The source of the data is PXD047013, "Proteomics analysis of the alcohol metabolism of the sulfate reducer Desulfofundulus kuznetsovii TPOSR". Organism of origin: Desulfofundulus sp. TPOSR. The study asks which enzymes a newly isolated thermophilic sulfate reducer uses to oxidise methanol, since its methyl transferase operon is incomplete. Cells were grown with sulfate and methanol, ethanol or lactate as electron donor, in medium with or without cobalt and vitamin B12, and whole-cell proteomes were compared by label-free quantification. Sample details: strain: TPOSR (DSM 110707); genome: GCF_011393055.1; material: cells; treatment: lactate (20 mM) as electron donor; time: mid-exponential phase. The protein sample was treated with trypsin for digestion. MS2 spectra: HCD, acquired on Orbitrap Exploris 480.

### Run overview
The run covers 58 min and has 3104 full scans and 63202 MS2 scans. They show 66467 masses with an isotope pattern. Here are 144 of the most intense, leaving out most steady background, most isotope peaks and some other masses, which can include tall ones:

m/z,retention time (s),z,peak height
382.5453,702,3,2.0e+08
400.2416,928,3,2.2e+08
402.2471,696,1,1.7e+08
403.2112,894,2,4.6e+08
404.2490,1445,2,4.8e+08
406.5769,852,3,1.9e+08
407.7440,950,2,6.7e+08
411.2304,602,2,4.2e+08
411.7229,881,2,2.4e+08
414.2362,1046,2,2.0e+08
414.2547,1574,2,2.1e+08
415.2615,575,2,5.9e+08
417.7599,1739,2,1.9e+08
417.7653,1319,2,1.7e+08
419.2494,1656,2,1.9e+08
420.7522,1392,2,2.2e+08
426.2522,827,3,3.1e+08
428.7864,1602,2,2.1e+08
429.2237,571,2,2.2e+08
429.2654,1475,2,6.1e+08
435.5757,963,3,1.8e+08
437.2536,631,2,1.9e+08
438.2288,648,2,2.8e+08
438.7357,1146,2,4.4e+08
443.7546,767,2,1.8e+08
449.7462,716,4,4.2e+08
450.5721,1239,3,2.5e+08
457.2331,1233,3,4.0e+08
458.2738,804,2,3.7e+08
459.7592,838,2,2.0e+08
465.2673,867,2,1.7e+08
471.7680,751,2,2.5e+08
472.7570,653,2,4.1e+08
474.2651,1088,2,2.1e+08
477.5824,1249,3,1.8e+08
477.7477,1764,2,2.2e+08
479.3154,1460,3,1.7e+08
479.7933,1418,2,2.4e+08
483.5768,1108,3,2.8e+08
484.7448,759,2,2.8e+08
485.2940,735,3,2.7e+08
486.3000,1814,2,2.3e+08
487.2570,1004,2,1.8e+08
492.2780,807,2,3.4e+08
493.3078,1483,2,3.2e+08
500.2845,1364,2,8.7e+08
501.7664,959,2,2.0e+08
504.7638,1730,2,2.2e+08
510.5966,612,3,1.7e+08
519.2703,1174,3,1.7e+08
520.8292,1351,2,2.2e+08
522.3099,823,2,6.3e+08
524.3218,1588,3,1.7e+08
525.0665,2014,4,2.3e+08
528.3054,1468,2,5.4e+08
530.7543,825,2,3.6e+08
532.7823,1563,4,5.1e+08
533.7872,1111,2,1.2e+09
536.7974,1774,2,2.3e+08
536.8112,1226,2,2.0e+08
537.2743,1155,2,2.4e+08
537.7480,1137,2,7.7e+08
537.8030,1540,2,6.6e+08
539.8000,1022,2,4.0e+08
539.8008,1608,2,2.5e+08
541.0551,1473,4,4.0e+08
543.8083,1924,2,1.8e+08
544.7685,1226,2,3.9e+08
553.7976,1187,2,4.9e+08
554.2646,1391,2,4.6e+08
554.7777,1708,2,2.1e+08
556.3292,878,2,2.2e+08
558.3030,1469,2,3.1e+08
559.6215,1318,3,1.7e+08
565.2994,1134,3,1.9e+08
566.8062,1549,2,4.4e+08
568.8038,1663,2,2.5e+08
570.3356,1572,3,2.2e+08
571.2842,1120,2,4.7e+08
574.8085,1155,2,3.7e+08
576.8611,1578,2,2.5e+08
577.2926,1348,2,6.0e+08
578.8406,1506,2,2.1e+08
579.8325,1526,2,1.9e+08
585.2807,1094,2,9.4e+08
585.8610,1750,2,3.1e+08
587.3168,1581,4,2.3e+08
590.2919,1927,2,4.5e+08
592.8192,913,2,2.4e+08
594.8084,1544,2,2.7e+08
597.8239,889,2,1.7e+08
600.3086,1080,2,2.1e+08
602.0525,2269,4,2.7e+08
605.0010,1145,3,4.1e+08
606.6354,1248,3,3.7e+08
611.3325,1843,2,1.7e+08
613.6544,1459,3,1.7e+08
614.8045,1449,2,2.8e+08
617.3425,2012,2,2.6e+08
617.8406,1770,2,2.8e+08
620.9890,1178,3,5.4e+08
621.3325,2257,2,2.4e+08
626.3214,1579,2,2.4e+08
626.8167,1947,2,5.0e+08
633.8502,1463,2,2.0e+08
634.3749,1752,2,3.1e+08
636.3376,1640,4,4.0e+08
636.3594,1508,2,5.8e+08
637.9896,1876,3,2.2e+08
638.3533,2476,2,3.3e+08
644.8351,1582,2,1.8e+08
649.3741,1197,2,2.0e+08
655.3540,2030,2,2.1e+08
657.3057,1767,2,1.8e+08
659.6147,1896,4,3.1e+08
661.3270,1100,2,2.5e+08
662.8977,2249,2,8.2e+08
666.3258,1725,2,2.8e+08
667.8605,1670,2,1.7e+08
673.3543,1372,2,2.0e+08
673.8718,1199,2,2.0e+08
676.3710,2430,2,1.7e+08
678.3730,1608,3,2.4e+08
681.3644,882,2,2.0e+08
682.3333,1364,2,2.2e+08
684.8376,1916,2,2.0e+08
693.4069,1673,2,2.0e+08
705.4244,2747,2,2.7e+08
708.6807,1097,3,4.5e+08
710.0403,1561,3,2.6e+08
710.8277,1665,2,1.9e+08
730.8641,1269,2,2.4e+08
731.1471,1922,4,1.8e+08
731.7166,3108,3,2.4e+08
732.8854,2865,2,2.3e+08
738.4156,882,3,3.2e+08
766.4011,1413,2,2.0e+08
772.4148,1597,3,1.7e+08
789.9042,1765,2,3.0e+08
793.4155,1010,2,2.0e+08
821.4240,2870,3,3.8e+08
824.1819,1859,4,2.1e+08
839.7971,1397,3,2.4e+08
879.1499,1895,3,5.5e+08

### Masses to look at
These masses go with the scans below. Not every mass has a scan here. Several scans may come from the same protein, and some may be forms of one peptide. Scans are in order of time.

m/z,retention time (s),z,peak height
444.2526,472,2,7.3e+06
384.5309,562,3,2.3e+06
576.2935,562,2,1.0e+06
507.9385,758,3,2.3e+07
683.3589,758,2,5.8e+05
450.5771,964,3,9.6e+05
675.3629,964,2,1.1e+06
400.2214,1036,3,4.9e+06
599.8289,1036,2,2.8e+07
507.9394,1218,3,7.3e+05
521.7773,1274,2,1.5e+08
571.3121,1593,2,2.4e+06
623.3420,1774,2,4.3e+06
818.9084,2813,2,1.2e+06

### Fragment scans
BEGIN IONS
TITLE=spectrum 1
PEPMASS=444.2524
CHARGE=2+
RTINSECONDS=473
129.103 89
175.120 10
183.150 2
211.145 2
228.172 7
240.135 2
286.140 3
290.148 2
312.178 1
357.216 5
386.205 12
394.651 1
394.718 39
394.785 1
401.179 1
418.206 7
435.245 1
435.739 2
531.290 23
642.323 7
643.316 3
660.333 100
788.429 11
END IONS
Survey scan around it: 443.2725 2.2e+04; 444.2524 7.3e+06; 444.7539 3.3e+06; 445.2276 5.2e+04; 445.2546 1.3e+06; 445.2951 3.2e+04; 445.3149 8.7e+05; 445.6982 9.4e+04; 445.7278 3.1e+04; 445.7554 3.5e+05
Annotation: y(1) at 175.120; b(2)-17 at 211.145; b(2) at 228.172; y(2) at 290.148; b(3) at 357.216; y(6)-17^2 at 386.205; y(6)^2 at 394.718; y(3)-17 at 401.179; y(3) at 418.206; precursor-18^2 at 435.245; precursor-17^2 at 435.739; y(4) at 531.290; y(5)-18 at 642.323; y(5) at 660.333; y(6) at 788.429
Candidate: VKEIQDR (high)

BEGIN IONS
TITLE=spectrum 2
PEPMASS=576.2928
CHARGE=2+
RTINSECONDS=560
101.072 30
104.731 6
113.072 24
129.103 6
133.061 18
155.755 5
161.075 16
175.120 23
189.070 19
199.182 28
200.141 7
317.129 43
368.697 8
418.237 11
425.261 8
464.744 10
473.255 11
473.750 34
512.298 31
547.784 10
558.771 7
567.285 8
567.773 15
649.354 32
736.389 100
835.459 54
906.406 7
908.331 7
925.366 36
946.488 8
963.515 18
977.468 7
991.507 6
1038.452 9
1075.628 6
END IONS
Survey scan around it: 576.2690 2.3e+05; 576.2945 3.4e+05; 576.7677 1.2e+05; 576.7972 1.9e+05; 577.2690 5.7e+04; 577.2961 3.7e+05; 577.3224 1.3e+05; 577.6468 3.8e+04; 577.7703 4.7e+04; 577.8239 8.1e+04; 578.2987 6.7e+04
Annotation: imm. Q at 101.072; a(2) at 161.075; y(1) at 175.120; b(2) at 189.070; b(3) at 317.129; y(6)^2 at 368.697; y(7)^2 at 418.237; y(3) at 425.261; y(8)-18^2 at 473.255; y(8)-17^2 at 473.750; y(4) at 512.298; y(9)^2 at 547.784; precursor-18^2 at 567.285; precursor-17^2 at 567.773; y(5) at 649.354; y(6) at 736.389; y(7) at 835.459; y(8)-17 at 946.488; y(8) at 963.515; b(9) at 977.468
Candidate: GMQVSHSHIR (high)

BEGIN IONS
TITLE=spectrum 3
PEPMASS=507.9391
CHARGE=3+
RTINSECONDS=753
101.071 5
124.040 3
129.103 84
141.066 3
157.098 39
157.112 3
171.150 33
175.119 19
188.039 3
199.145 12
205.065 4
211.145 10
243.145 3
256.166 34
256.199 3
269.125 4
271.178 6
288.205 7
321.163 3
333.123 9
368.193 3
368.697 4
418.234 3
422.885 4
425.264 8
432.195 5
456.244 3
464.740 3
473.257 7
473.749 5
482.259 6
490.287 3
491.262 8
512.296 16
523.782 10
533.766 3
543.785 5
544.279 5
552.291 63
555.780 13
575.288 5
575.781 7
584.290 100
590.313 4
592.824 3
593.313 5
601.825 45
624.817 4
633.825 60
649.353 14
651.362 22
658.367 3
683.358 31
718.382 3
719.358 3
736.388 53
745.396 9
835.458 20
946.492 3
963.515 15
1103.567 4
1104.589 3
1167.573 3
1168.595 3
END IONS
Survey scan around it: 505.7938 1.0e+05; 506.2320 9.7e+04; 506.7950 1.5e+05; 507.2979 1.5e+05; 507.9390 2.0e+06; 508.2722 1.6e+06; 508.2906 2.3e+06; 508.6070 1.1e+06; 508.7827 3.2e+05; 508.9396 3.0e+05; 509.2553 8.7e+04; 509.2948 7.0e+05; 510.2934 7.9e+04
Compared with scan 2, this peptide measures about 370.22 Da heavier. Shared peaks include that scan's y(3), y(4), y(5), y(6), y(6)^2, y(7), y(7)^2 and y(8).
Annotation: imm. Q at 101.071; a(2) at 129.103; b(2) at 157.098; internal-VV-28 at 171.150; y(1) at 175.119; internal-VV at 199.145; internal-GM[+15.9949] at 205.065; b(3) at 256.166; y(2)-17 at 271.178; y(2) at 288.205; internal-GM[+15.9949]Q at 333.123; y(6)^2 at 368.697; y(7)^2 at 418.234; y(11)^3 at 422.885; y(3) at 425.264; internal-VGM[+15.9949]Q at 432.195; y(8)-18^2 at 473.257; y(8)-17^2 at 473.749; y(8)^2 at 482.259; y(4) at 512.296; y(9)-64^2 at 523.782; y(10)-64^2 at 552.291; y(9)^2 at 555.780; y(10)-18^2 at 575.288; y(10)-17^2 at 575.781; y(10)^2 at 584.290; y(11)-64^2 at 601.825; y(11)-18^2 at 624.817; y(11)^2 at 633.825; y(5) at 649.353; y(12)-64^2 at 651.362; y(12)^2 at 683.358; y(6)-18 at 718.382; y(6)-17 at 719.358; y(6) at 736.388; y(7) at 835.458; y(8)-17 at 946.492; y(8) at 963.515; y(10)-64 at 1103.567; y(10) at 1167.573
Candidate: GVVVGM[+15.9949]QVSHSHIR (high)

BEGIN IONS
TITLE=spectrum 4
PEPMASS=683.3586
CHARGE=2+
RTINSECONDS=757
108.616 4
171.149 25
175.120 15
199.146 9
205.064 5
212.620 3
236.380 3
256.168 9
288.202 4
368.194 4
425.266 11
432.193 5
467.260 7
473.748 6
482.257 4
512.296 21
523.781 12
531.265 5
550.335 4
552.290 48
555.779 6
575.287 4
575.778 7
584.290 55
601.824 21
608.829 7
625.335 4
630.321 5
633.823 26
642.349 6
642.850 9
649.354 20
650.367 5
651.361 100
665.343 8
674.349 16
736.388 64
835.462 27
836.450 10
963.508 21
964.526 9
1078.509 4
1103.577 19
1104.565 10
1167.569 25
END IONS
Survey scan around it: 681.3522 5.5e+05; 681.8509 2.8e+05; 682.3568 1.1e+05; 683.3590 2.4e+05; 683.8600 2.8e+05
Relative to scan 3, this peptide measures about 156.09 Da lighter. The two peak together, so the shorter may have broken off the longer in the ion source. Recurring here: that scan's y(6), y(7), y(8), y(8)^2, y(9)^2, y(10), y(10)^2 and y(11)^2.
Annotation: a(2) at 171.149; y(1) at 175.120; b(2) at 199.146; internal-GM[+15.9949] at 205.064; b(3) at 256.168; y(2) at 288.202; y(3) at 425.266; internal-VGM[+15.9949]Q at 432.193; b(5)-64 at 467.260; y(8)-17^2 at 473.748; y(8)^2 at 482.257; y(4) at 512.296; y(9)-64^2 at 523.781; b(5) at 531.265; y(10)-64^2 at 552.290; y(9)^2 at 555.779; y(10)-18^2 at 575.287; y(10)-17^2 at 575.778; y(10)^2 at 584.290; y(11)-64^2 at 601.824; b(6) at 630.321; y(11)^2 at 633.823; y(5) at 649.354; precursor-64^2 at 651.361; precursor-18^2 at 674.349; y(6) at 736.388; y(7) at 835.462; y(8) at 963.508; b(10) at 1078.509; y(10)-64 at 1103.577; y(10) at 1167.569
Candidate: VVGM[+15.9949]QVSHSHIR (high)

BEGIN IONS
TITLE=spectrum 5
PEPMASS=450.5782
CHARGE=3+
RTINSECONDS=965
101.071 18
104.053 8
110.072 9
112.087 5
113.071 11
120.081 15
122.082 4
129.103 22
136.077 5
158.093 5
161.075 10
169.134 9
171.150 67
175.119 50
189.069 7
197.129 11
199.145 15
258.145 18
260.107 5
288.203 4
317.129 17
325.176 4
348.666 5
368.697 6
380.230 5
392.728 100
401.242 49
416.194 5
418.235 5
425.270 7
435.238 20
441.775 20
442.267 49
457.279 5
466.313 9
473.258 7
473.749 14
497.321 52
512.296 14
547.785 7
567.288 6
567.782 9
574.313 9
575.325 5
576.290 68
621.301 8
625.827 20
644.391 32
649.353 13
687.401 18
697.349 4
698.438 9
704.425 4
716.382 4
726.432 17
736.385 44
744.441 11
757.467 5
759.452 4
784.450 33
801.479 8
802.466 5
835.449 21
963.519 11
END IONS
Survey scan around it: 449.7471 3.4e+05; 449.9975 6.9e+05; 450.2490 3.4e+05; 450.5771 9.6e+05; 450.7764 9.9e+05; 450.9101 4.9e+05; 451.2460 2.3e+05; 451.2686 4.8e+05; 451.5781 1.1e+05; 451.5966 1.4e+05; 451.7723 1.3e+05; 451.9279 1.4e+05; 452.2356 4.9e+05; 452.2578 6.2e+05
Relative to scan 4, the neutral mass is about 15.99 Da lighter. The peaks in common include scan 4's y(1), y(2), y(3), y(4), y(5), y(6), y(7) and y(8). Shifted by that mass, divided by the ion's charge: scan 4's y(9)^2 to 547.785, y(10)^2 to 576.290, y(11)^2 to 625.827.
Annotation: imm. Q at 101.071; imm. M at 104.053; imm. H at 110.072; imm. R-17 at 112.087; y(1)-17 at 158.093; a(2) at 171.150; y(1) at 175.119; b(2) at 199.145; y(2) at 288.203; internal-GMQ at 317.129; y(5)^2 at 325.176; y(6)^2 at 368.697; internal-VGMQ at 416.194; y(7)^2 at 418.235; y(3) at 425.270; y(8)-18^2 at 473.258; y(8)-17^2 at 473.749; y(4) at 512.296; y(9)^2 at 547.785; y(10)-18^2 at 567.288; y(10)-17^2 at 567.782; y(10)^2 at 576.290; y(11)^2 at 625.827; y(5) at 649.353; y(6) at 736.385; y(7) at 835.449; y(8) at 963.519
Candidate: VVGMQVSHSHIR (high)

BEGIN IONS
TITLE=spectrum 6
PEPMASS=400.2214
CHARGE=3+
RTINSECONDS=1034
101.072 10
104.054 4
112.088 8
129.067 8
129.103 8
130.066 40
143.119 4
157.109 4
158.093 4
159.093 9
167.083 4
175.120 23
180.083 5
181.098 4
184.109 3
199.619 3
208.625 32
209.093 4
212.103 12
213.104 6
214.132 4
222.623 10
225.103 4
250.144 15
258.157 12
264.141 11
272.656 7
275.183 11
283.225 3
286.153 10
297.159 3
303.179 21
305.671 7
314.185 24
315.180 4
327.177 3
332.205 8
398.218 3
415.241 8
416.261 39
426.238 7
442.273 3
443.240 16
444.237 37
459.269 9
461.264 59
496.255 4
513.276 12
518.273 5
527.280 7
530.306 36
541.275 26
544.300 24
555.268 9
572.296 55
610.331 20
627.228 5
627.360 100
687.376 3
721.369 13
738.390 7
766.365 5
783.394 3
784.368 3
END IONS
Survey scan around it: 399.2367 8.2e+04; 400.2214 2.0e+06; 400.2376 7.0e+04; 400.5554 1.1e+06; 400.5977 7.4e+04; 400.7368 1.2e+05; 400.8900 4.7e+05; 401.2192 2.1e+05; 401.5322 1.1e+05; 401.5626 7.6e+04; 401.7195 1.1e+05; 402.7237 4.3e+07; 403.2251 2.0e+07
Annotation: imm. Q at 101.072; imm. R-17 at 112.088; y(1)-18 at 157.109; y(1)-17 at 158.093; imm. W at 159.093; y(1) at 175.120; internal-PN-28 at 184.109; internal-PN at 212.103; b(3)^2 at 222.623; b(2) at 258.157; y(2)-17 at 286.153; y(2) at 303.179; y(5)-17^2 at 305.671; y(5)^2 at 314.185; y(3) at 416.261; b(3) at 444.237; y(4)-17 at 513.276; y(4) at 530.306; a(4) at 544.300; b(4)-17 at 555.268; b(4) at 572.296; y(5)-17 at 610.331; y(5) at 627.360; y(6)-17 at 738.390; b(6)-17 at 766.365; b(6) at 783.394
Candidate: RTWQPNLQR (high)

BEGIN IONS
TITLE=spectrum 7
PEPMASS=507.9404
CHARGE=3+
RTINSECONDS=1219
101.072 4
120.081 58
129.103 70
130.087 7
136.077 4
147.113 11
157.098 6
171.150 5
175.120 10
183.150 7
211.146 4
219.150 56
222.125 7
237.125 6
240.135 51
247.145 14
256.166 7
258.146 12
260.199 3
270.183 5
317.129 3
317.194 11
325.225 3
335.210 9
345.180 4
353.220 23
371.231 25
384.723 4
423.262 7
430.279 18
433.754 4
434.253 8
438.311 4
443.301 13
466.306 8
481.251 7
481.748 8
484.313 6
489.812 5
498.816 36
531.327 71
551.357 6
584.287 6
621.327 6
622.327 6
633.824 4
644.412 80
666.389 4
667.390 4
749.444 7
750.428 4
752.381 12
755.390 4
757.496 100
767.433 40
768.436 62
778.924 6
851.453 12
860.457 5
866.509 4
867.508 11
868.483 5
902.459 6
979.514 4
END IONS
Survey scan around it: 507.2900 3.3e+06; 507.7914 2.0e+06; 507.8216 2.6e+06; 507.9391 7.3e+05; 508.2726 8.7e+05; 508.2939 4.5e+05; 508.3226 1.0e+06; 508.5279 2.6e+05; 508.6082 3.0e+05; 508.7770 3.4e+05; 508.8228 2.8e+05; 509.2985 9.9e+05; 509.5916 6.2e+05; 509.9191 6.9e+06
Annotation: imm. Q at 101.072; a(2) at 129.103; b(2) at 157.098; y(1) at 175.120; b(3) at 256.166; y(8)-18^2 at 481.251; y(8)-17^2 at 481.748; y(10)^2 at 584.287; y(11)^2 at 633.824; y(6) at 752.381; y(7) at 851.453; y(8) at 979.514
Candidate: GVVVGMQVSH[+15.9949]SHIR (very low); GVVVGMQVSHSH[+15.9949]IR (very low)
The peaks do not settle the modification site.

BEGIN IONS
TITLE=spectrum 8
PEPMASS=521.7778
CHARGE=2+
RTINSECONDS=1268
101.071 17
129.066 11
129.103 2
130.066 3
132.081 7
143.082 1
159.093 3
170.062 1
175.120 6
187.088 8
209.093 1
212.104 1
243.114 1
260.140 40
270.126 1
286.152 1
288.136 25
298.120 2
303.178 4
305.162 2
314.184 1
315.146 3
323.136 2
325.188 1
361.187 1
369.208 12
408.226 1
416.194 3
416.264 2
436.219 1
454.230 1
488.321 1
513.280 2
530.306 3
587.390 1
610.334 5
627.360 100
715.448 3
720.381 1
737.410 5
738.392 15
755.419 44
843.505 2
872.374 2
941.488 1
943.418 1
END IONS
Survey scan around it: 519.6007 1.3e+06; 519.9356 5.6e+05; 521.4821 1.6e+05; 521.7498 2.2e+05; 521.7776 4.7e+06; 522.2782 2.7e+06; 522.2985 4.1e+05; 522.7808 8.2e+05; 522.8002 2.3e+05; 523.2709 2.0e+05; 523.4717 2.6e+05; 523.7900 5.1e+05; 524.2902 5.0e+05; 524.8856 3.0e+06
Relative to scan 6, the neutral mass is about 156.10 Da lighter. Recurring here: scan 6's y(1), y(2), y(3), y(4), y(5) and y(5)^2. Moved by the same mass: scan 6's b(3) to 288.136 (b(2) here), b(4) to 416.194 (b(3) here).
Annotation: imm. Q at 101.071; imm. W at 159.093; y(1) at 175.120; internal-PN at 212.104; a(2) at 260.140; b(2)-18 at 270.126; y(2)-17 at 286.152; b(2) at 288.136; y(2) at 303.178; y(5)^2 at 314.184; internal-WQ at 315.146; internal-PNL at 325.188; b(3) at 416.194; y(3) at 416.264; y(4)-17 at 513.280; y(4) at 530.306; y(5)-17 at 610.334; y(5) at 627.360; y(6)-17 at 738.392; y(6) at 755.419
Candidate: TWQPNLQR (high)

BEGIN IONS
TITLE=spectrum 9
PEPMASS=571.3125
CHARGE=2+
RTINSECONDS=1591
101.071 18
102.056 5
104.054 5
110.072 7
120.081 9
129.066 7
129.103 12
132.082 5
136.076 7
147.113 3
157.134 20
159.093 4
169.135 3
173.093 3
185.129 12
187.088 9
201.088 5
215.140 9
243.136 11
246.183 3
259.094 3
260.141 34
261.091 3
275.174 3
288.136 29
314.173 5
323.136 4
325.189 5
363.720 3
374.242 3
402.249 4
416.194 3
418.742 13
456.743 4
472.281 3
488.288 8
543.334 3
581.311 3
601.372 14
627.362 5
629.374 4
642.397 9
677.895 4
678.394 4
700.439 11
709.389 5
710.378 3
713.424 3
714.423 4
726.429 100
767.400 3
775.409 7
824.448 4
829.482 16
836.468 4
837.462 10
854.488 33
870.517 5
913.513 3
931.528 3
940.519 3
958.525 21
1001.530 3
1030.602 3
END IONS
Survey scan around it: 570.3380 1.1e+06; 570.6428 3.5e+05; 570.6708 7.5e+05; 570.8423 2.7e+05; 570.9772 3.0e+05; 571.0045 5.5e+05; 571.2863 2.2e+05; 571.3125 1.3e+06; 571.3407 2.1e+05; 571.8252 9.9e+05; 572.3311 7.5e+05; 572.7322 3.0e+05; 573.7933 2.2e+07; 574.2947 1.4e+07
Against scan 8, the neutral mass is about 99.07 Da heavier. Recurring here: that scan's b(2) and b(3). Moved by the same mass, divided by the ion's charge: that scan's y(2) to 402.249 (y(3) here), y(4) to 629.374 (y(5) here), y(5) to 726.429 (y(6) here), y(5)^2 to 363.720 (y(6)^2 here), y(6) to 854.488 (y(7) here).
Annotation: imm. Q at 101.071; imm. W at 159.093; a(2) at 260.141; b(2) at 288.136; internal-PNL at 325.189; y(6)^2 at 363.720; y(3) at 402.249; b(3) at 416.194; y(5) at 629.374; y(6) at 726.429; y(7)-17 at 837.462; y(7) at 854.488
Candidate: TWQPNLQRV (fairly high)

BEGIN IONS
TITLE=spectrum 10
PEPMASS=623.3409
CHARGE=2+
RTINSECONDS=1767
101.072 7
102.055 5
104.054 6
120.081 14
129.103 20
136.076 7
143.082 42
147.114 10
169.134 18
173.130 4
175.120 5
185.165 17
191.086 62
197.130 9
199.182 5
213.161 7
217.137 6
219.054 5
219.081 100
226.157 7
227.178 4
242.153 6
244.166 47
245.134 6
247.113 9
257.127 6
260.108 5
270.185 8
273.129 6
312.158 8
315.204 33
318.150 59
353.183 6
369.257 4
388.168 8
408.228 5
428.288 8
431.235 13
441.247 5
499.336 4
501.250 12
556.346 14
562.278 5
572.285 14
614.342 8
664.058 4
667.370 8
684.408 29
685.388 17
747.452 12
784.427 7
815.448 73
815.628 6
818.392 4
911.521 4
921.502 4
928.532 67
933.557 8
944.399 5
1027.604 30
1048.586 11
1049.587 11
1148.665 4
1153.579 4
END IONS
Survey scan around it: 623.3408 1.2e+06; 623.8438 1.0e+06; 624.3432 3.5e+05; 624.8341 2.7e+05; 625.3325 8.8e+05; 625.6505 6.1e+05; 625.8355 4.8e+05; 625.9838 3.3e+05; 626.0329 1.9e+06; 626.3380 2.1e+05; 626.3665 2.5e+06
Annotation: imm. Q at 101.072; imm. M at 104.054; y(1)-18 at 129.103; y(1) at 147.114; internal-VL-28 at 185.165; a(2) at 191.086; internal-VL at 213.161; internal-LM-28 at 217.137; b(2) at 219.081; y(2)-18 at 226.157; internal-QL at 242.153; y(2) at 244.166; internal-LM at 245.134; internal-QQ at 257.127; internal-MQ at 260.108; y(3) at 315.204; b(3) at 318.150; internal-MQQ at 388.168; y(7)^2 at 408.228; y(4) at 428.288; b(4) at 431.235; internal-QQLA at 441.247; internal-LMQQ at 501.250; y(5) at 556.346; b(5) at 562.278; precursor-18^2 at 614.342; y(6) at 684.408; y(7) at 815.448; b(7) at 818.392; y(8) at 928.532; y(9) at 1027.604
Candidate: SMVLMQQLAPK (high)

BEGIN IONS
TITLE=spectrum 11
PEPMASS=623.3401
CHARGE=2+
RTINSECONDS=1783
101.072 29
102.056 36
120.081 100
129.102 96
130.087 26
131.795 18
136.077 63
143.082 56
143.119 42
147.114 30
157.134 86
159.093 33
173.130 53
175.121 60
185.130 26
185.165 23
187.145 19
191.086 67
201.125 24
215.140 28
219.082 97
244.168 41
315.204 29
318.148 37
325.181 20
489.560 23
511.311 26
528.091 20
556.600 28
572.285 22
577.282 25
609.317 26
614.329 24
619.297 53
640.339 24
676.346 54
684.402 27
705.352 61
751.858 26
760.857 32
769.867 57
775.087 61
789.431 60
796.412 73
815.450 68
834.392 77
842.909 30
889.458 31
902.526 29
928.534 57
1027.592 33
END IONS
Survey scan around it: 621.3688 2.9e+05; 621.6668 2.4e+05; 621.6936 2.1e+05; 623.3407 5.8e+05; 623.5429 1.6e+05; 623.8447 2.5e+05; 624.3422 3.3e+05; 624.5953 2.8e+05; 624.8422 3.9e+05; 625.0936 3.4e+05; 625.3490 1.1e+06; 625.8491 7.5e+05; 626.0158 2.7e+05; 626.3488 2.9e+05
The same precursor as scan 10 and at about the same time. Recurring here: scan 10's b(3), y(1), y(2), y(3), y(6), y(7), y(8) and y(9).
Annotation: imm. Q at 101.072; y(1)-18 at 129.102; y(1)-17 at 130.087; y(1) at 147.114; a(2) at 191.086; b(2) at 219.082; y(2) at 244.168; y(3) at 315.204; b(3) at 318.148; precursor-18^2 at 614.329; y(6) at 684.402; y(7) at 815.450; y(8) at 928.534; y(9) at 1027.592
Candidate: SMVLMQQLAPK (high)

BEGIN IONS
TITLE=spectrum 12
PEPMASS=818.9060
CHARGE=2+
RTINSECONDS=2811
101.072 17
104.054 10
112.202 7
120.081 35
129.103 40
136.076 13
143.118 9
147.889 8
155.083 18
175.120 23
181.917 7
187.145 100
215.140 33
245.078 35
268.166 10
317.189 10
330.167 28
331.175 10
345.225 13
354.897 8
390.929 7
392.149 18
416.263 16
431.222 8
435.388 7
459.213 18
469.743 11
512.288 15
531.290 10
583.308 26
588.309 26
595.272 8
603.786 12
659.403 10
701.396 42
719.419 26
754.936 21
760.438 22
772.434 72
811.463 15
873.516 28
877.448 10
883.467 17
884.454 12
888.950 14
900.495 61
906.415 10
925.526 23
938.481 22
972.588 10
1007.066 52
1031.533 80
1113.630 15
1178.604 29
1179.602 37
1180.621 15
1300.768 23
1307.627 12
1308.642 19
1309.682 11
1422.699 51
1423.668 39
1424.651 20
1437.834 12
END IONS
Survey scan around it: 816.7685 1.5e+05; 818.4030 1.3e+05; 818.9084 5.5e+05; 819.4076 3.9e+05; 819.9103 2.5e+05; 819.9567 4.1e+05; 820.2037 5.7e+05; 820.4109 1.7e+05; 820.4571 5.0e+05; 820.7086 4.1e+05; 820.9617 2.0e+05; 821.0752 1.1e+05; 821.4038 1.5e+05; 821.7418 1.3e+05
Annotation: imm. Q at 101.072; imm. M at 104.054; imm. F at 120.081; y(1) at 175.120; a(2) at 187.145; b(2) at 215.140; internal-DE at 245.078; b(3) at 330.167; y(3) at 345.225; internal-DEF at 392.149; b(4) at 459.213; y(5) at 588.309; y(6) at 701.396; y(7) at 772.434; y(8)-17 at 883.467; y(8) at 900.495; y(9) at 1031.533; y(10) at 1178.604; y(10) 13C at 1179.602
Candidate: TIDEFMQALNEAVR (high)

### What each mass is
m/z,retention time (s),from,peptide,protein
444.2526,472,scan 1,VKEIQDR,YidC/Oxa1 family membrane protein insertase (A0A1M6D253)
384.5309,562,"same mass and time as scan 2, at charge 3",GMQVSHSHIR,rpmB
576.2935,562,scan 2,GMQVSHSHIR,rpmB
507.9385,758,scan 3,GVVVGM[+15.9949]QVSHSHIR,rpmB
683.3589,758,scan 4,VVGM[+15.9949]QVSHSHIR,rpmB
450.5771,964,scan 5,VVGMQVSHSHIR,rpmB
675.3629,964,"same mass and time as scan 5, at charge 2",VVGMQVSHSHIR,rpmB
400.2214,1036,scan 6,RTWQPNLQR,rpmB
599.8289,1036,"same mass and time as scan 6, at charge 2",RTWQPNLQR,rpmB
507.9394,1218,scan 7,GVVVGMQVSH[+15.9949]SHIR (only a guess),"rpmB, if the peptide is right"
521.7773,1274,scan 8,TWQPNLQR,rpmB
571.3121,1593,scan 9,TWQPNLQRV,rpmB
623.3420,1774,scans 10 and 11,SMVLMQQLAPK,YidC/Oxa1 family membrane protein insertase (A0A1M6D253)
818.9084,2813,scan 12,TIDEFMQALNEAVR,Uncharacterized protein (A0A1M6MW30)

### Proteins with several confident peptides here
- Scans 1, 10 and 11: 2 peptides of YidC/Oxa1 family membrane protein insertase (SAMN02745219_00795, A0A1M6D253, Desulfofundulus thermosubterraneus). These scans cover residues 53-70 of its 228 residues.
- Scans 2, 3, 4, 5, 6, 8 and 9: 6 peptides of Large ribosomal subunit protein bL28 (rpmB, A0A1M6KG55, Desulfofundulus thermosubterraneus). These scans cover residues 11-24 and 27-36 of its 63 residues. Scan 7 may belong here too.